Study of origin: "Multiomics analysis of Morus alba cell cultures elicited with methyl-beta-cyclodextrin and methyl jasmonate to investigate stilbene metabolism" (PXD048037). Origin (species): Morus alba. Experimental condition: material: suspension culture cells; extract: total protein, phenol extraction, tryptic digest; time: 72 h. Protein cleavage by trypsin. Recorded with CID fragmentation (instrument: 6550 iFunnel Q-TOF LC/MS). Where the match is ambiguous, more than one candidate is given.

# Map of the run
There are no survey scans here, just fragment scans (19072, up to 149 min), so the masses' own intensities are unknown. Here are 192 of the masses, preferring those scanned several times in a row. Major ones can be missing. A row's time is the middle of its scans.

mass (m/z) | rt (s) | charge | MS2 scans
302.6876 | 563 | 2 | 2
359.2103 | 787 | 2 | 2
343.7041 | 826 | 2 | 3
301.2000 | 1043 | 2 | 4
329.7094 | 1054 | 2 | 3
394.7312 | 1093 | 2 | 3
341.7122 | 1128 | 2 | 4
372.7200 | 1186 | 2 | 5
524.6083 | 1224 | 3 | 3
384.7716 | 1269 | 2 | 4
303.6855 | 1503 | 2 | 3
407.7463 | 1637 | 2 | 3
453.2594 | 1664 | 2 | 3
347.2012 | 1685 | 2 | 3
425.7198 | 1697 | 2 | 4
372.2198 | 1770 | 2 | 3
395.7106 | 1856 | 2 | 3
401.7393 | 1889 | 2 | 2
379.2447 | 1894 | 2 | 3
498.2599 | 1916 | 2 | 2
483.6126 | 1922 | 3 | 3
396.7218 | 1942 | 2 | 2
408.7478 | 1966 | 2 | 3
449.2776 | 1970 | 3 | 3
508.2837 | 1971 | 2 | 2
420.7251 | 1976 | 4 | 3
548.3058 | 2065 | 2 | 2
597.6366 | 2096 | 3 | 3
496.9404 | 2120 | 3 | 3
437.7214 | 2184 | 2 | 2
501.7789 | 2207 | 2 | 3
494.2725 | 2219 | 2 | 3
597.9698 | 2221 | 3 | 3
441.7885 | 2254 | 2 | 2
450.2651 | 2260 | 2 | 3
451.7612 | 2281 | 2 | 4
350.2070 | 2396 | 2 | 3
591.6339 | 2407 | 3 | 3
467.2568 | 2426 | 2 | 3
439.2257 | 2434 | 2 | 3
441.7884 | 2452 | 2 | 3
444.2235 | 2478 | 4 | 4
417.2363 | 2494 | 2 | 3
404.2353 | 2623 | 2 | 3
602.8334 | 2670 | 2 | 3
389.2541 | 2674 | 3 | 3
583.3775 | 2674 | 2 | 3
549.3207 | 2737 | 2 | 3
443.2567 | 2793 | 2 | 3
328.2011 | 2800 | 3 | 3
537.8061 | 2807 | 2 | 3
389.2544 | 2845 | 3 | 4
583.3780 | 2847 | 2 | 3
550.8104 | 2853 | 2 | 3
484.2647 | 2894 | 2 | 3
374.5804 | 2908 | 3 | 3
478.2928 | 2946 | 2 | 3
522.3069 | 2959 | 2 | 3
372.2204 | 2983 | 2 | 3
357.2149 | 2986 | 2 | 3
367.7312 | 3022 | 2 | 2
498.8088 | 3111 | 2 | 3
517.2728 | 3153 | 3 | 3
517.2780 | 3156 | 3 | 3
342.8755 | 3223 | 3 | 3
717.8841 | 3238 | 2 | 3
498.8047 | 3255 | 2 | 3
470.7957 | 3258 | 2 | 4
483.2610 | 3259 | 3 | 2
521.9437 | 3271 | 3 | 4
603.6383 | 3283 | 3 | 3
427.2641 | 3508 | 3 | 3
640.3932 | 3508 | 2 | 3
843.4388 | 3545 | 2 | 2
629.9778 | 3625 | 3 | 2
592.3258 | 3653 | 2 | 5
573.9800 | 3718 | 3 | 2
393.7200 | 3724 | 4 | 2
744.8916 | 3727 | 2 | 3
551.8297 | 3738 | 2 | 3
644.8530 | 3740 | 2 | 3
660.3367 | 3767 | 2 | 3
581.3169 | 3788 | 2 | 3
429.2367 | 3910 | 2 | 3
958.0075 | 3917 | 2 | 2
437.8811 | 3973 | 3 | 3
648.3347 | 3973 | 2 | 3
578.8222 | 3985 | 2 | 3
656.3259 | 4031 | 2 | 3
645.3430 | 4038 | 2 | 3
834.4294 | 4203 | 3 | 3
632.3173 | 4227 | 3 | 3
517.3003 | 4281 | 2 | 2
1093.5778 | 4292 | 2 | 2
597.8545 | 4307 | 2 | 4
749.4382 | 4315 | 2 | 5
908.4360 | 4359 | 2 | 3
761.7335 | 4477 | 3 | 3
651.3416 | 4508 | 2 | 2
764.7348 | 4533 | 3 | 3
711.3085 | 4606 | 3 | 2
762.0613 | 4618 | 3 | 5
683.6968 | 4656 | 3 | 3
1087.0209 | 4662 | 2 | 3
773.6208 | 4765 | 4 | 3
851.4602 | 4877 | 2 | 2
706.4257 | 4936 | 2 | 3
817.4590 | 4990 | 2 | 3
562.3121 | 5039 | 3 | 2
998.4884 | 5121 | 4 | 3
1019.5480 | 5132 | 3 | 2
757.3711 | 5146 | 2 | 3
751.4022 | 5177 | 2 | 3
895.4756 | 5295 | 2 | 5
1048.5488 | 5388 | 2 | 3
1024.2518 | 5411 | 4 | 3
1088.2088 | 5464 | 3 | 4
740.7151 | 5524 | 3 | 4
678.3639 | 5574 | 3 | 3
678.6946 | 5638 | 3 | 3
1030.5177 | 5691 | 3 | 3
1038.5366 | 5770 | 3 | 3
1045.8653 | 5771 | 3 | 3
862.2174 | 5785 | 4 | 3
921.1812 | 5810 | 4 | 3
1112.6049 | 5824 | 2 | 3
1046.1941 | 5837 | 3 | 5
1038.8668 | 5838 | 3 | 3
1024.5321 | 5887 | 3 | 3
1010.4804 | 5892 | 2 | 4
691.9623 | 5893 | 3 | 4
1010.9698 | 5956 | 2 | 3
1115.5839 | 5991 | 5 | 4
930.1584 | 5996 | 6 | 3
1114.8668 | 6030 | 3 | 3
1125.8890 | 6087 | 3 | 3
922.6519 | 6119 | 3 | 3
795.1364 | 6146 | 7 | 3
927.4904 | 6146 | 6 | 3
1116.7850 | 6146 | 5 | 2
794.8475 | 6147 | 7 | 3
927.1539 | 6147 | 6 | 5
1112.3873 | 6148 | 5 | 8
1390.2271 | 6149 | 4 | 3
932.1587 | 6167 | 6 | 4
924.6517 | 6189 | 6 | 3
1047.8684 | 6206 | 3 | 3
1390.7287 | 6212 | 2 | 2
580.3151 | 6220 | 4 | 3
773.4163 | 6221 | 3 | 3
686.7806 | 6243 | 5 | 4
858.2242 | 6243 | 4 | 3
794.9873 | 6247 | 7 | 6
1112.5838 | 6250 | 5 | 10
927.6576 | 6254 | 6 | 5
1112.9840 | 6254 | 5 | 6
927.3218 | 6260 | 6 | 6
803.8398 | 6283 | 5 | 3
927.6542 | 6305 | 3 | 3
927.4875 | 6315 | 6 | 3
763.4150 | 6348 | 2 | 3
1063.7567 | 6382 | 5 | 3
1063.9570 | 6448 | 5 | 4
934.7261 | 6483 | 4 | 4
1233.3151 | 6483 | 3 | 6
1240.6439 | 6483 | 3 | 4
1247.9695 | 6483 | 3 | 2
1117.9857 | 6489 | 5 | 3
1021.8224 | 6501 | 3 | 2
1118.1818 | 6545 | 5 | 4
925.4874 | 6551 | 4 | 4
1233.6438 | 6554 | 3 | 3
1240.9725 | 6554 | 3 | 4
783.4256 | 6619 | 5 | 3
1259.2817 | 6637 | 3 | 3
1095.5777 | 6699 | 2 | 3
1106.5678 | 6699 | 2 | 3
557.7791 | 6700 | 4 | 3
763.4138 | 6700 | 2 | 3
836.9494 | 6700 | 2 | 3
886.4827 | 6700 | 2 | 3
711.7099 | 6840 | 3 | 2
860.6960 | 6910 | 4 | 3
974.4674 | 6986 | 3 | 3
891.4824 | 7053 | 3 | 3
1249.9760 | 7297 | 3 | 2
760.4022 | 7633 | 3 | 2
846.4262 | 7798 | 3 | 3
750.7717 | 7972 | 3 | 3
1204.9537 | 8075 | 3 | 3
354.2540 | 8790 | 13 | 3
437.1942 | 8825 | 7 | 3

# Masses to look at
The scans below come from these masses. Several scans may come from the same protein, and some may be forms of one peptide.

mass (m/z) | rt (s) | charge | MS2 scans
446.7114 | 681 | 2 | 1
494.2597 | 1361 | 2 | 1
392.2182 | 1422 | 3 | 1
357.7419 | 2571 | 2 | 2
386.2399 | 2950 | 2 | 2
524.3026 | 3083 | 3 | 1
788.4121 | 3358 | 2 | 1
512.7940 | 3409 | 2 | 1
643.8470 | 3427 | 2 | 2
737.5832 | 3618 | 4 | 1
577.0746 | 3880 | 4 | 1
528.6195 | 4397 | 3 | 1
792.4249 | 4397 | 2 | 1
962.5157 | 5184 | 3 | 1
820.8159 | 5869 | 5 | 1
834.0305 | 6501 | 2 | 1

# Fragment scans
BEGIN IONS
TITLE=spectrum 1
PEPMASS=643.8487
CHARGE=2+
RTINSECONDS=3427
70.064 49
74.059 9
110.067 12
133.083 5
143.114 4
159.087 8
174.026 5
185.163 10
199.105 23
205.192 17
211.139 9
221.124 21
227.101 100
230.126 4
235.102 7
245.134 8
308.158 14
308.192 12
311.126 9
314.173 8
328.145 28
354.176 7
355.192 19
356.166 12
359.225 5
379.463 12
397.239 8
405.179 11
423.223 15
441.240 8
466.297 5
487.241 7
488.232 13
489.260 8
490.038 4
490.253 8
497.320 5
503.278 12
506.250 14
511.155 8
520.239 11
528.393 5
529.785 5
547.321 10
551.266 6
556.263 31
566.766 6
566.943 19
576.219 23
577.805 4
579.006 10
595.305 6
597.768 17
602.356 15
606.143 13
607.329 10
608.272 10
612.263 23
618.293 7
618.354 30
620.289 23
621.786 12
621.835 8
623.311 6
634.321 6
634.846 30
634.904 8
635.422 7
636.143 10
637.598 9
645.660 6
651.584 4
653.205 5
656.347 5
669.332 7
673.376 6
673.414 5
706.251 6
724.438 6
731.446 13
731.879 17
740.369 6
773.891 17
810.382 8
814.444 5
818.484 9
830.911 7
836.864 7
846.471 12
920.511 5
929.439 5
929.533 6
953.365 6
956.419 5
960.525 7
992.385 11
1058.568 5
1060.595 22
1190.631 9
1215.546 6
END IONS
Fragment assignments: 547.321 -> y5, 618.354 -> y6, 731.446 -> y7, 846.471 -> y8, 1060.595 -> y10, 227.101 -> b2, 328.145 -> b3, 441.240 -> b4, 556.263 -> b5, 740.369 -> b7, 423.223 -> b4-H2O, 199.105 -> a2, 634.846 -> precursor-H2O(2+), 70.064 -> immonium P, 74.059 -> immonium T
ID: PETLDIASTIAR - confident, 99%

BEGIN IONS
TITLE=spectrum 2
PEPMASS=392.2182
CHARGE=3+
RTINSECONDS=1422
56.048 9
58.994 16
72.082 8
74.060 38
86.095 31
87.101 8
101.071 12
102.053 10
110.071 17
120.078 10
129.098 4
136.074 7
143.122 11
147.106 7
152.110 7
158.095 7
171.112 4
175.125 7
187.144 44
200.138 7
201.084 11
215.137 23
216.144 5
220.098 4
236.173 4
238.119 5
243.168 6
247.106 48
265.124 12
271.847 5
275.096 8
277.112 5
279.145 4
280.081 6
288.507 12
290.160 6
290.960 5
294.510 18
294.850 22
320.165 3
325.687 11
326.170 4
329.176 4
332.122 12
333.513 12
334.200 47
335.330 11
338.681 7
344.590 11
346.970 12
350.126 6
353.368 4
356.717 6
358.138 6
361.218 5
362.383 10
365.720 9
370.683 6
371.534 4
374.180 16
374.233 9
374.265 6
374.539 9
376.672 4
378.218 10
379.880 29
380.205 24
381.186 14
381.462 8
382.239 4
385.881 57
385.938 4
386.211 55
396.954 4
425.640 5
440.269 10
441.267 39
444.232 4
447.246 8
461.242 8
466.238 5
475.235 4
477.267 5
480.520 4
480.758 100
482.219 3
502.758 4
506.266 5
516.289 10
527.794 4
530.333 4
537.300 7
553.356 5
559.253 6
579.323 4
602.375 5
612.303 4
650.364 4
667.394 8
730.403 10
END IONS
Fragment assignments: 74.060 -> y1(2+), 152.110 -> y2(2+), 530.333 -> y4, 480.758 -> y8(2+), 537.300 -> y9(2+), 215.137 -> b2, 506.266 -> b9-NH3(2+), 187.144 -> a2, 386.211 -> precursor-H2O(3+), 86.095 -> immonium L/I, 102.053 -> immonium E
ID: TLTEEALNRK - probable, 85%

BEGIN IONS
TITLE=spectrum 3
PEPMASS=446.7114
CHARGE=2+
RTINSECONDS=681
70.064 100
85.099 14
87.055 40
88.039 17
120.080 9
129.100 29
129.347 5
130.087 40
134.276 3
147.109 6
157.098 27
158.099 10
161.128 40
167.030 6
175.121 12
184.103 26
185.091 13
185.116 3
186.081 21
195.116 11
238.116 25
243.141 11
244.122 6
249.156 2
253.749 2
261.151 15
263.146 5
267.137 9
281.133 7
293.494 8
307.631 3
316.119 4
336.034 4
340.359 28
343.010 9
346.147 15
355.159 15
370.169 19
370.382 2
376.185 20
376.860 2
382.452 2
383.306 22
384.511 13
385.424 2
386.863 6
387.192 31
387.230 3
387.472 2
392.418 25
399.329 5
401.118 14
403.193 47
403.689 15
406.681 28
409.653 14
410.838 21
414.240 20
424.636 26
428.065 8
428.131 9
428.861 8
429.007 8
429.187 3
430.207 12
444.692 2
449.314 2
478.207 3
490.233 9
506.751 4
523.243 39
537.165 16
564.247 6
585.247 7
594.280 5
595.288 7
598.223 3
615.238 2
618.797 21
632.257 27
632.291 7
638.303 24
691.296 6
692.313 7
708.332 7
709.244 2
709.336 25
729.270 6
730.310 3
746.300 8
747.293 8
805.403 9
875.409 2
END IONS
Fragment assignments: 147.109 -> y1, 261.151 -> y2, 376.185 -> y3, 523.243 -> y4, 594.280 -> y5, 708.332 -> y6, 403.193 -> y7(2+), 185.091 -> b2, 370.169 -> b4, 632.257 -> b6, 746.300 -> b7, 129.100 -> y1-H2O, 130.087 -> y1-NH3, 243.141 -> y2-H2O, 244.122 -> y2-NH3, 691.296 -> y6-NH3, 346.147 -> y6-NH3(2+), 615.238 -> b6-NH3, 729.270 -> b7-NH3, 157.098 -> a2, 430.207 -> PNAF internal, 70.064 -> immonium P, 87.055 -> immonium N, 88.039 -> immonium D, 120.080 -> immonium F
ID: SPNAFDNK - confident, 99%

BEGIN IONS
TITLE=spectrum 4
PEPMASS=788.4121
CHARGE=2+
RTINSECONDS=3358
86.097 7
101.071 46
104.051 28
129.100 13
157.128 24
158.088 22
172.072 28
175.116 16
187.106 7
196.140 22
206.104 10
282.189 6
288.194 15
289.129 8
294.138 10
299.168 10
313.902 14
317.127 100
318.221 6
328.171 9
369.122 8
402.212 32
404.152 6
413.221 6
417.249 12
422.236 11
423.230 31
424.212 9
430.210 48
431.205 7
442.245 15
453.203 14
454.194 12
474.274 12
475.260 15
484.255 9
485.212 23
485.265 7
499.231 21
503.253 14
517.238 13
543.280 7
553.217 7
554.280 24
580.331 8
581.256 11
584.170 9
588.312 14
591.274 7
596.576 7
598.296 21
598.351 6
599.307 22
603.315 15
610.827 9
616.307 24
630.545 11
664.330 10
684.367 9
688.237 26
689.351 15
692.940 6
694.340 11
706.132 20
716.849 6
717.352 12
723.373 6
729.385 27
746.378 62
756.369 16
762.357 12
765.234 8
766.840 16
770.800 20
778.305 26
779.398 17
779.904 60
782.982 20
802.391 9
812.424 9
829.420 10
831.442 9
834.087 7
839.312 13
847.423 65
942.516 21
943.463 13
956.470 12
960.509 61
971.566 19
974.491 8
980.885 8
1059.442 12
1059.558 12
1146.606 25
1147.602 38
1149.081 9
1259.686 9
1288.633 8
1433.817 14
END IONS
Fragment assignments: 175.116 -> y1, 417.249 -> y3, 474.274 -> y4, 689.351 -> y6, 746.378 -> y7, 847.423 -> y8, 424.212 -> y8(2+), 960.509 -> y9, 1059.558 -> y10, 1146.606 -> y11, 1259.686 -> y12, 317.127 -> b3, 430.210 -> b4, 517.238 -> b5, 616.307 -> b6, 729.385 -> b7, 974.491 -> b10, 1288.633 -> b13, 829.420 -> y8-H2O, 942.516 -> y9-H2O, 943.463 -> y9-NH3, 499.231 -> b5-H2O, 598.296 -> b6-H2O, 812.424 -> b8-H2O, 956.470 -> b10-H2O, 289.129 -> a3, 402.212 -> a4, 588.312 -> a6, 779.398 -> precursor-H2O(2+), 779.904 -> precursor-NH3(2+), 187.106 -> SV internal, 299.168 -> GQL internal, 86.097 -> immonium L/I, 101.071 -> immonium Q, 104.051 -> immonium M
ID: MGQLSVLTGSQGEIR - confident, 99%

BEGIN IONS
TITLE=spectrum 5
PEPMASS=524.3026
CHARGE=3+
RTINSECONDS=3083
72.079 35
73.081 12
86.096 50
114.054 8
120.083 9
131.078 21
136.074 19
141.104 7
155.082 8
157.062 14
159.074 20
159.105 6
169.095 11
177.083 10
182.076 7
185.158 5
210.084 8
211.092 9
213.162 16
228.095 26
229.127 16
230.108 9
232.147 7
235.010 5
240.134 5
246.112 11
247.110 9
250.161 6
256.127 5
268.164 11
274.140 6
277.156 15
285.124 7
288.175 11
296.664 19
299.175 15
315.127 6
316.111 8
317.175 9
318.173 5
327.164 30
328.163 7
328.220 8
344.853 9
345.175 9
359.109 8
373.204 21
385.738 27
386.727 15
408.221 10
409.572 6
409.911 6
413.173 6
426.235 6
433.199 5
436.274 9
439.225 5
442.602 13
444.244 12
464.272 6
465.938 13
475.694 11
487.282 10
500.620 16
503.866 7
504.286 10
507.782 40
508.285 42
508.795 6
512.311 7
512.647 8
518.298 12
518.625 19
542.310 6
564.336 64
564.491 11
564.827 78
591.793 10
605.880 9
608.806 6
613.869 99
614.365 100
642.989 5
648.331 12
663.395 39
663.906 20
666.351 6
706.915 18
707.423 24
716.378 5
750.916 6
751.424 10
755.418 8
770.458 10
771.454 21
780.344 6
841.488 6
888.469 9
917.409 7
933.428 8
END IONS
Fragment assignments: 464.272 -> y8(2+), 507.782 -> y9(2+), 564.336 -> y10(2+), 613.869 -> y11(2+), 663.395 -> y12(2+), 442.602 -> y12(3+), 706.915 -> y13(2+), 500.620 -> y14(3+), 159.074 -> b2, 246.112 -> b3, 345.175 -> b4, 444.244 -> b5, 228.095 -> b3-H2O, 327.164 -> b4-H2O, 426.235 -> b5-H2O, 518.298 -> precursor-H2O(3+), 518.625 -> precursor-NH3(3+), 256.127 -> SSV-H2O internal, 274.140 -> SSV internal, 72.079 -> immonium V, 86.096 -> immonium L/I, 508.285 -> y9(2+) iso1, 707.423 -> y13(2+) iso1
ID: ASSVVISGTDIIRPR - probable, 90%

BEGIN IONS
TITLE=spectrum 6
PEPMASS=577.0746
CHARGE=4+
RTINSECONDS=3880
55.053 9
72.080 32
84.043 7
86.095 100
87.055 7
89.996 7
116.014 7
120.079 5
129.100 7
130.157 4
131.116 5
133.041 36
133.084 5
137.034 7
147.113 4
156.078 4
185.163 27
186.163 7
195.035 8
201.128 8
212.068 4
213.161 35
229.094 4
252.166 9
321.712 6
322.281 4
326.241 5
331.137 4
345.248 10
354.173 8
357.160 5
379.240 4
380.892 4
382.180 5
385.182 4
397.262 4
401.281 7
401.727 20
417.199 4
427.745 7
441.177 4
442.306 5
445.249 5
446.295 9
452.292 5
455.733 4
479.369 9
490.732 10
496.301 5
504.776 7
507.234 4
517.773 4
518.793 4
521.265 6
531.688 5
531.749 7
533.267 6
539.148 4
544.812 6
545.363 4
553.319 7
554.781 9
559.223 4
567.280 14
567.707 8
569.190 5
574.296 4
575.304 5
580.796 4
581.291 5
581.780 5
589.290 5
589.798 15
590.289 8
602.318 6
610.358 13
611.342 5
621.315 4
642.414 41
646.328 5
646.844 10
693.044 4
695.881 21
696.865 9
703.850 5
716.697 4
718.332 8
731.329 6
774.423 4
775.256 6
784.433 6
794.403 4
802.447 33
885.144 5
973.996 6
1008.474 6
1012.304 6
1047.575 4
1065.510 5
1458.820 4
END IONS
Fragment assignments: 147.113 -> y1, 345.248 -> y3, 446.295 -> y4, 545.363 -> y5, 642.414 -> y6, 321.712 -> y6(2+), 802.447 -> y7, 401.727 -> y7(2+), 213.161 -> b2, 326.241 -> b3, 553.319 -> b11(2+), 695.881 -> b14(2+), 129.100 -> y1-H2O, 784.433 -> y7-H2O, 452.292 -> b5-H2O, 445.249 -> b9-H2O(2+), 544.812 -> b11-NH3(2+), 185.163 -> a2, 229.094 -> NN internal, 357.160 -> C[Carbamidomethyl]PV internal, 385.182 -> VNNG internal, 72.080 -> immonium V, 86.095 -> immonium L/I, 87.055 -> immonium N, 133.041 -> immonium C(cam)
ID: VILGSVSNHVVNNGLC[Carbamidomethyl]PVTVVK - probable, 90%

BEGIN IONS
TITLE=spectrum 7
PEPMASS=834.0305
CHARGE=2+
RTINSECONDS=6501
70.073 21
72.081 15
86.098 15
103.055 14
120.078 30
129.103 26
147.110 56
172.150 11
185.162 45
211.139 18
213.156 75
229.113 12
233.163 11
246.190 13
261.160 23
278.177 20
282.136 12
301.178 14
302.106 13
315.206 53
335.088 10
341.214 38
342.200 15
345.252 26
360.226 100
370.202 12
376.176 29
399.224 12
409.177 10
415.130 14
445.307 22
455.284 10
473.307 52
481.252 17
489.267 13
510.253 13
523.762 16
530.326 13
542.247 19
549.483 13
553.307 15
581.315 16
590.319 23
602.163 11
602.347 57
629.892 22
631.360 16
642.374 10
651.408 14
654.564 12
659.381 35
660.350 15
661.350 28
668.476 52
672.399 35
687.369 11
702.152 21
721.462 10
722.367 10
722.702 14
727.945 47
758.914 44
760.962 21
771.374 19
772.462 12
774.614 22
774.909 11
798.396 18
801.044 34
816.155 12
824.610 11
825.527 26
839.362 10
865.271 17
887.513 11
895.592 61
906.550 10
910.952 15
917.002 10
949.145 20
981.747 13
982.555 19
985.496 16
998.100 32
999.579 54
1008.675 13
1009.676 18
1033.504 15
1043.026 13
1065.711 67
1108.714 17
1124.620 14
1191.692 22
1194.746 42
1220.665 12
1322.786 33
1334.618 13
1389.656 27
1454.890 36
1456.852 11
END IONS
Fragment assignments: 147.110 -> y1, 345.252 -> y3, 668.476 -> y6, 895.592 -> y8, 1008.675 -> y9, 1065.711 -> y10, 1194.746 -> y11, 1454.890 -> y13, 727.945 -> y13(2+), 213.156 -> b2, 360.226 -> b3, 473.307 -> b4, 602.347 -> b5, 659.381 -> b6, 772.462 -> b7, 999.579 -> b9, 1322.786 -> b12, 129.103 -> y1-H2O, 982.555 -> b9-NH3, 1191.692 -> b11-H2O, 185.162 -> a2, 825.527 -> precursor-NH3(2+), 233.163 -> IF-CO internal, 261.160 -> IF internal, 341.214 -> INI internal, 72.081 -> immonium V, 86.098 -> immonium L/I, 120.078 -> immonium F
ID: VIFIEGINIPLIVVK - confident, 99%

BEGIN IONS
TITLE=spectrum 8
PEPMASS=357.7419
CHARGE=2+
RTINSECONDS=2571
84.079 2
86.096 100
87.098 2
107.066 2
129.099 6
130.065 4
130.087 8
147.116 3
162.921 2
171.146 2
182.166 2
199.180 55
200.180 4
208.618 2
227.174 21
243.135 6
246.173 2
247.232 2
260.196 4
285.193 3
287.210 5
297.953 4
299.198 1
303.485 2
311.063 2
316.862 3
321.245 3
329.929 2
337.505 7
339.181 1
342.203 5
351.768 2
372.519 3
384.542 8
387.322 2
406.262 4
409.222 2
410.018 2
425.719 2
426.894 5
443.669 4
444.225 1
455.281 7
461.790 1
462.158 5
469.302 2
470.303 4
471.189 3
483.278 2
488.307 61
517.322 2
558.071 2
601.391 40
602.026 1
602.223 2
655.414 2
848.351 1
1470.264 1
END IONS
Fragment assignments: no assignments
ID: no peptide assigned

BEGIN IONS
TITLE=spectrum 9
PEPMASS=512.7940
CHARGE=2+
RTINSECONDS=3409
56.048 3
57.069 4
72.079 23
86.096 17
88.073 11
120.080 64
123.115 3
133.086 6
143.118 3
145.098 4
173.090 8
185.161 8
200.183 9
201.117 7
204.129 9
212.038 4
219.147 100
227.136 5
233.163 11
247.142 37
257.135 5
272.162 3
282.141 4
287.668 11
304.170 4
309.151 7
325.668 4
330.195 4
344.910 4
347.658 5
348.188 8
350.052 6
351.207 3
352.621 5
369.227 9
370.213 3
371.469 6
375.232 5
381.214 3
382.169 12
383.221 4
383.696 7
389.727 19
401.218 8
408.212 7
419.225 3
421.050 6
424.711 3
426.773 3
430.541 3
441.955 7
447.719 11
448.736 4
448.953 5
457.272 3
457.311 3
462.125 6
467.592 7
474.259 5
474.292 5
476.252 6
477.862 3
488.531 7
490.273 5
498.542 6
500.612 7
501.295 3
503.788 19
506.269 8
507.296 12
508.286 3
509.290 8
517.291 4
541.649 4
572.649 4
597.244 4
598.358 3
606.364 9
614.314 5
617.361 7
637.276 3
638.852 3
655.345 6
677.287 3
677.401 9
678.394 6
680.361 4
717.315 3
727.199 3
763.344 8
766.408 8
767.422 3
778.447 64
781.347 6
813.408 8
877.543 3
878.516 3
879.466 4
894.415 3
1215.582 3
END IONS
Fragment assignments: 351.207 -> y3, 507.296 -> y5, 606.364 -> y6, 677.401 -> y7, 778.447 -> y8, 389.727 -> y8(2+), 247.142 -> b2, 348.188 -> b3, 419.225 -> b4, 617.361 -> b6, 490.273 -> y5-NH3, 381.214 -> y8-NH3(2+), 401.218 -> b4-H2O, 219.147 -> a2, 503.788 -> precursor-H2O(2+), 145.098 -> TA-CO internal, 173.090 -> TA internal, 272.162 -> VTA internal, 72.079 -> immonium V, 120.080 -> immonium F
ID: FVTAVVGFGK - confident, 99%

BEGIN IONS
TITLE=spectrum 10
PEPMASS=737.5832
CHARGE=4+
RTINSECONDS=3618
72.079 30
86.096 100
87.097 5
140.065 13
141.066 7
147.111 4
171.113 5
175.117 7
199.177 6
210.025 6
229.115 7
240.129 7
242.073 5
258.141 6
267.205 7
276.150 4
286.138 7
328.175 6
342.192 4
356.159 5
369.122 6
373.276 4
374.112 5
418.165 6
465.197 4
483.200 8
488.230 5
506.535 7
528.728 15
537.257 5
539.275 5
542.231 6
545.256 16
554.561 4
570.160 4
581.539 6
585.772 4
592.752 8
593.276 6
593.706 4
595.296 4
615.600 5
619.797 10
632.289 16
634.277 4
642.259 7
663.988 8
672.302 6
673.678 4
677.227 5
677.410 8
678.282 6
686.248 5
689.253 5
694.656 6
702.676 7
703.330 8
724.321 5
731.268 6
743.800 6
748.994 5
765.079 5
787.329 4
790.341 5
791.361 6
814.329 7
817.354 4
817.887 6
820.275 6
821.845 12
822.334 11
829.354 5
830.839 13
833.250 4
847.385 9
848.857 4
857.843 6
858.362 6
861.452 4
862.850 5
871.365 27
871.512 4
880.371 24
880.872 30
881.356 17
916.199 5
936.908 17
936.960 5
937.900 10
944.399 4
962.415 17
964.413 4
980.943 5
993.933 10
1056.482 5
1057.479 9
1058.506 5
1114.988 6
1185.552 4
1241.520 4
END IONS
Fragment assignments: 147.111 -> y1, 276.150 -> y2, 488.230 -> y4, 545.256 -> y5, 632.289 -> y6, 703.330 -> y7, 847.385 -> y9, 962.415 -> y10, 1056.482 -> b8, 787.329 -> b13(2+), 830.839 -> b14(2+), 880.371 -> b15(2+), 936.908 -> b16(2+), 748.994 -> b20(3+), 258.141 -> y2-H2O, 829.354 -> y9-H2O, 944.399 -> y10-H2O, 1057.479 -> y11-H2O, 937.900 -> y19-NH3(2+), 821.845 -> b14-H2O(2+), 822.334 -> b14-NH3(2+), 871.365 -> b15-H2O(2+), 286.138 -> LDG internal, 72.079 -> immonium V, 86.096 -> immonium L/I, 880.872 -> b15(2+) iso1
ID: LHFHDC[Carbamidomethyl]FVQGC[Carbamidomethyl]DGSVLLDGSASGPDEK - confident, 99%

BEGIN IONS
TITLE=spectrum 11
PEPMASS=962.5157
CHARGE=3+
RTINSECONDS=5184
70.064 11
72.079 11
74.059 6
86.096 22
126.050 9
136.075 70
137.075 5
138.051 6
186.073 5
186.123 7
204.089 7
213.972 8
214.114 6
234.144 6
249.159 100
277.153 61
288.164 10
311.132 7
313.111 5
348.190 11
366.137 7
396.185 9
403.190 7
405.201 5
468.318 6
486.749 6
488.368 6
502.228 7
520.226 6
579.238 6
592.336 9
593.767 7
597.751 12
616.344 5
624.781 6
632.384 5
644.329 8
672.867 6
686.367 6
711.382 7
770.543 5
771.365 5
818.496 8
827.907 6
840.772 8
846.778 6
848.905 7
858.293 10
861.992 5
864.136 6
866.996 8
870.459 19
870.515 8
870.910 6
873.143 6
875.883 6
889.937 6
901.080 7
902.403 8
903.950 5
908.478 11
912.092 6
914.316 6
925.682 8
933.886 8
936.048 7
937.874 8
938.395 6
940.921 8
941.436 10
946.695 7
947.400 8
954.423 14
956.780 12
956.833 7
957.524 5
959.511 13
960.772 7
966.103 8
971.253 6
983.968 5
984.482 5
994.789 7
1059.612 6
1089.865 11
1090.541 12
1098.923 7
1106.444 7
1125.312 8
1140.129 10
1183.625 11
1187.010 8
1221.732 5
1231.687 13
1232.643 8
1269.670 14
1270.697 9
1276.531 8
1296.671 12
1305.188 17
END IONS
Fragment assignments: 74.059 -> y1(2+), 234.144 -> y2, 592.336 -> y6, 818.496 -> y8, 1231.687 -> y12, 616.344 -> y12(2+), 959.511 -> y18(2+), 1140.129 -> y21(2+), 1183.625 -> y22(2+), 1269.670 -> y24(2+), 846.778 -> y24(3+), 1305.188 -> y25(2+), 277.153 -> b2, 348.190 -> b3, 771.365 -> b14(2+), 827.907 -> b15(2+), 983.968 -> b18(2+), 1232.643 -> b23(2+), 405.201 -> y4-NH3, 1296.671 -> y25-NH3(2+), 502.228 -> b5-H2O, 249.159 -> a2, 956.833 -> precursor-NH3(3+), 70.064 -> immonium P, 86.096 -> immonium L/I, 136.075 -> immonium Y
ID: YLAGDSFTLADLHHLPNTTLLLGTSSK - probable, 90%

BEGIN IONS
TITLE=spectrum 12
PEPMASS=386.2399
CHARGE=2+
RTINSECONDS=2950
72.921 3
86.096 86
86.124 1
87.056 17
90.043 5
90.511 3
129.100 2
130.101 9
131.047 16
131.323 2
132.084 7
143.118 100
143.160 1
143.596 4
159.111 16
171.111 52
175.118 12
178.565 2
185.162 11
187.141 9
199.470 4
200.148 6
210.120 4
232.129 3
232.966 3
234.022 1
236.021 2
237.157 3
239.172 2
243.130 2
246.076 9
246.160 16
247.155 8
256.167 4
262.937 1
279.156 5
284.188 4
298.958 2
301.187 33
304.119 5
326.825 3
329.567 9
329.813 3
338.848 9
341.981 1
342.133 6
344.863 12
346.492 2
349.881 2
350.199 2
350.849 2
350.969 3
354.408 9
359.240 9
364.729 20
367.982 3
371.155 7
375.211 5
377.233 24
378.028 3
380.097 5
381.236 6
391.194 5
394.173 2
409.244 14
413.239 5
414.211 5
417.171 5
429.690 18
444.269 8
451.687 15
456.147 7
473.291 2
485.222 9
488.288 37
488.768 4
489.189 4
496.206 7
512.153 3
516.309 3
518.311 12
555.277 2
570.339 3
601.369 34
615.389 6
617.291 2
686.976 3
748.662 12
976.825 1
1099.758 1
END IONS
Fragment assignments: 175.118 -> y1, 246.160 -> y2, 359.240 -> y3, 488.288 -> y4, 601.369 -> y5, 301.187 -> y5(2+), 171.111 -> b2, 413.239 -> b4, 143.118 -> a2, 377.233 -> precursor-H2O(2+), 86.096 -> immonium L/I
ID: GLLELAR - probable, 95%

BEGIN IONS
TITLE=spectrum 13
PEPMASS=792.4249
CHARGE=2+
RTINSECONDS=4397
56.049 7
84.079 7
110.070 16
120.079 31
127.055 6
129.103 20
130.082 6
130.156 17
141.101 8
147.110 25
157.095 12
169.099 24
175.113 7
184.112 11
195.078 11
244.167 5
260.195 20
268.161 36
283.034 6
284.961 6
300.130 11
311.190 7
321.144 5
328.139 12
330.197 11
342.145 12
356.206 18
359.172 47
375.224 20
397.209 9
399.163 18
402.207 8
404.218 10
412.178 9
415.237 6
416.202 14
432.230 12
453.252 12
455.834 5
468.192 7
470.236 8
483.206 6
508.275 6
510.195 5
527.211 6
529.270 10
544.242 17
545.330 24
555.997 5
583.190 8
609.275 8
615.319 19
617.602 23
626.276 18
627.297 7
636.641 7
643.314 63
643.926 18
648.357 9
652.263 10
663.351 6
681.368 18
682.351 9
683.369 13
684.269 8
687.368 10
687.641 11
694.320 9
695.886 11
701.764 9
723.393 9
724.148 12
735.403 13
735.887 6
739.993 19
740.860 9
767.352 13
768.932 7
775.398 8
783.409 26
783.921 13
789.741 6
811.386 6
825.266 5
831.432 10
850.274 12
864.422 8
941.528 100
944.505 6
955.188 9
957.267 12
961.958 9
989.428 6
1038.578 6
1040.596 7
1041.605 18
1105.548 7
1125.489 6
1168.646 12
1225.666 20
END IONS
Fragment assignments: 147.110 -> y1, 260.195 -> y2, 375.224 -> y3, 545.330 -> y5, 941.528 -> y9, 1040.596 -> y10, 1168.646 -> y11, 1225.666 -> y12, 735.403 -> y14(2+), 359.172 -> b3, 544.242 -> b5, 643.314 -> b6, 129.103 -> y1-H2O, 195.078 -> b2-NH3, 342.145 -> b3-NH3, 399.163 -> b4-NH3, 615.319 -> a6, 783.409 -> precursor-H2O(2+), 783.921 -> precursor-NH3(2+), 397.209 -> PAVE internal, 84.079 -> immonium K-NH3, 120.079 -> immonium F
ID: NPFGQVPAVEIGDLK - confident, 99%

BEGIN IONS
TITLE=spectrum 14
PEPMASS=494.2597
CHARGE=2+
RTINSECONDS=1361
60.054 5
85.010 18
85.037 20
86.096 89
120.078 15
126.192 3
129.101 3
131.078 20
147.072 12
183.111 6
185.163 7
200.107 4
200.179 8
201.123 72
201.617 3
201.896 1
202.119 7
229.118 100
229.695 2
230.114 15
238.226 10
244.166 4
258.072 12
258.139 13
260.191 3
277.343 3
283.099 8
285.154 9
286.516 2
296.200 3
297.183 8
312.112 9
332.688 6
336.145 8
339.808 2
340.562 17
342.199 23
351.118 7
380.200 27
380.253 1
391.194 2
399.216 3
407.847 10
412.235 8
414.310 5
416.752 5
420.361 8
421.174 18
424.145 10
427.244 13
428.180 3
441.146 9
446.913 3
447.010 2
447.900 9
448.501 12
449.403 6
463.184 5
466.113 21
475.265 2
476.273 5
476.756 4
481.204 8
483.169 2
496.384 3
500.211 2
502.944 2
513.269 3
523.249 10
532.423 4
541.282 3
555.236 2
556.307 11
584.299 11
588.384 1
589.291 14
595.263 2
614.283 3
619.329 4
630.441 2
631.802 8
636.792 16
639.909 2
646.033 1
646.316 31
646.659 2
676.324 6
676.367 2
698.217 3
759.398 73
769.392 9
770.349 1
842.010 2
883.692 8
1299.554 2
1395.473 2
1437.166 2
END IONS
Fragment assignments: 589.291 -> y5, 646.316 -> y6, 759.398 -> y7, 380.200 -> y7(2+), 229.118 -> b2, 342.199 -> b3, 399.216 -> b4, 513.269 -> b5, 584.299 -> b6, 129.101 -> y1-H2O, 201.123 -> a2, 556.307 -> a6, 285.154 -> IGN internal, 86.096 -> immonium L/I
ID: DLIGNAQEK - probable, 95%

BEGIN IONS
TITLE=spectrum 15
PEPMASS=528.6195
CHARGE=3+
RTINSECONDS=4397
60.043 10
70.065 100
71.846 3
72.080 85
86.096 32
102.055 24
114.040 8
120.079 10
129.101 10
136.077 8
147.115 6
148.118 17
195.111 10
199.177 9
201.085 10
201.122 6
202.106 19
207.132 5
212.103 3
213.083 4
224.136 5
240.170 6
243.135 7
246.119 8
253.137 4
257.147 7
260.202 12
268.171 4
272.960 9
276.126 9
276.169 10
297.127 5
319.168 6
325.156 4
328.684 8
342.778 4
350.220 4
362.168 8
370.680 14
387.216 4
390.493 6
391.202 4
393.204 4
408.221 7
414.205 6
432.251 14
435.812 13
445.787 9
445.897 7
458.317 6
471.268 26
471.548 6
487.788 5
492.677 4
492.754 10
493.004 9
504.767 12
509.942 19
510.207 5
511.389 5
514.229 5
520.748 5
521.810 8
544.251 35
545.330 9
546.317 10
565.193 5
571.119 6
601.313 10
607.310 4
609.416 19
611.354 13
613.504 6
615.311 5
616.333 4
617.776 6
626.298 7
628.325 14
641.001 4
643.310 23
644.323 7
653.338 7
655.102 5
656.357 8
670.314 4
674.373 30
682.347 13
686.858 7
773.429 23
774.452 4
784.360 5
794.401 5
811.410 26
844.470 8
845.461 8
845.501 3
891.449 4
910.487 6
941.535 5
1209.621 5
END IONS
Same neutral mass as scan 13, at another charge and at about the same time. Recurring here: that scan's b5, b6, y1, y5 and y9.
Fragment assignments: 147.115 -> y1, 432.251 -> y4, 545.330 -> y5, 674.373 -> y6, 773.429 -> y7, 844.470 -> y8, 941.535 -> y9, 471.268 -> y9(2+), 212.103 -> b2, 544.251 -> b5, 643.310 -> b6, 811.410 -> b8, 910.487 -> b9, 1209.621 -> b12, 129.101 -> y1-H2O, 656.357 -> y6-H2O, 328.684 -> y6-H2O(2+), 626.298 -> b6-NH3, 243.135 -> EI internal, 70.065 -> immonium P, 72.080 -> immonium V, 86.096 -> immonium L/I, 102.055 -> immonium E, 120.079 -> immonium F
ID: NPFGQVPAVEIGDLK - confident, 99%

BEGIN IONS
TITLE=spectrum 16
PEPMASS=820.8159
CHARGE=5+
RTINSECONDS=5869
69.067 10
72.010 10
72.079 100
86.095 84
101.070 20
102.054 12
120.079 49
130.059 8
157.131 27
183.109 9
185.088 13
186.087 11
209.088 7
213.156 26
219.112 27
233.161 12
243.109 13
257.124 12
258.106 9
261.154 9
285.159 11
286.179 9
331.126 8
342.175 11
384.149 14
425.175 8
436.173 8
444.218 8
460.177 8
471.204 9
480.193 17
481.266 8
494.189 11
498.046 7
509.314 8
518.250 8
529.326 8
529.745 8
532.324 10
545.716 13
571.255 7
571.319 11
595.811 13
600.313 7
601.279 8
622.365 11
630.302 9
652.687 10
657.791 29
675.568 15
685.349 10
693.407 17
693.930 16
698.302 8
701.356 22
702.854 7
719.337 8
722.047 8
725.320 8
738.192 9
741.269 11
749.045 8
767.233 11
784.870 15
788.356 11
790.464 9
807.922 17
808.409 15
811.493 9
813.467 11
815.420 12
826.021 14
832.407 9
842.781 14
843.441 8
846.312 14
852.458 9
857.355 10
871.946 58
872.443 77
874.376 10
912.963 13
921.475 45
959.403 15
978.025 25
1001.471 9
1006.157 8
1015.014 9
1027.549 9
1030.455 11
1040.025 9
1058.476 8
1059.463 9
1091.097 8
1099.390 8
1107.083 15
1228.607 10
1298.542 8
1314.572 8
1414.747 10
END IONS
Fragment assignments: no assignments
ID: none found

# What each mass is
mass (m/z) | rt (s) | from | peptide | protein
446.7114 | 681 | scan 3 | SPNAFDNK | Peroxidase (W9SM58)
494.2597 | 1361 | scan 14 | DLIGNAQEK | Phosphoserine aminotransferase (W9SMR2)
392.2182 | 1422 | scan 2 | TLTEEALNRK | protein-serine/threonine phosphatase (W9SHZ4)
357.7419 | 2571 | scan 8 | unknown | -
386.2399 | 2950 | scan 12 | GLLELAR | Hsp70-binding protein 1 (W9RWP5)
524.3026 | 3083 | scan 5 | ASSVVISGTDIIRPR | Fumarylacetoacetase (W9QM42)
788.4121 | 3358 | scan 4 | MGQLSVLTGSQGEIR | Peroxidase (W9SM58)
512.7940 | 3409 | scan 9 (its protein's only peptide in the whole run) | FVTAVVGFGK | 40S ribosomal protein S30 (W9QWZ6) (rests on one peptide)
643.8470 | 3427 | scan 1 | PETLDIASTIAR | MaUSP1-like protein (A0A9E8MGS8)
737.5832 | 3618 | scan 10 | LHFHDC[Carbamidomethyl]FVQGC[Carbamidomethyl]DGSVLLDGSASGPDEK | Peroxidase (W9SM58)
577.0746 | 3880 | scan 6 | VILGSVSNHVVNNGLC[Carbamidomethyl]PVTVVK | MaUSP1-like protein (A0A9E8MGS8)
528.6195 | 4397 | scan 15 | NPFGQVPAVEIGDLK | glutathione transferase (W9QLQ7)
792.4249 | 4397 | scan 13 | NPFGQVPAVEIGDLK | glutathione transferase (W9QLQ7)
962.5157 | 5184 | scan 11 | YLAGDSFTLADLHHLPNTTLLLGTSSK | glutathione transferase (W9QLQ7)
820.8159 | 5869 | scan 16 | unknown | -
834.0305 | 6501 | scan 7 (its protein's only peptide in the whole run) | VIFIEGINIPLIVVK | arginine--tRNA ligase (W9S6J0) (rests on one peptide)

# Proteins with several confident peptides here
- Scans 1 and 6: 2 peptides of MaUSP1-like protein (A0A9E8MGS8, Morus alba). These scans cover residues 81-92 and 136-157 of its 166 residues.
- Scans 3, 4 and 10: 3 peptides of Peroxidase (L484_001961, W9SM58, Morus notabilis). These scans cover residues 73-99, 254-261 and 310-324 of its 350 residues.
- Scans 11, 13 and 15: 2 peptides of glutathione transferase (L484_009076, W9QLQ7, Morus notabilis). These scans cover residues 50-64 and 201-227 of its 257 residues.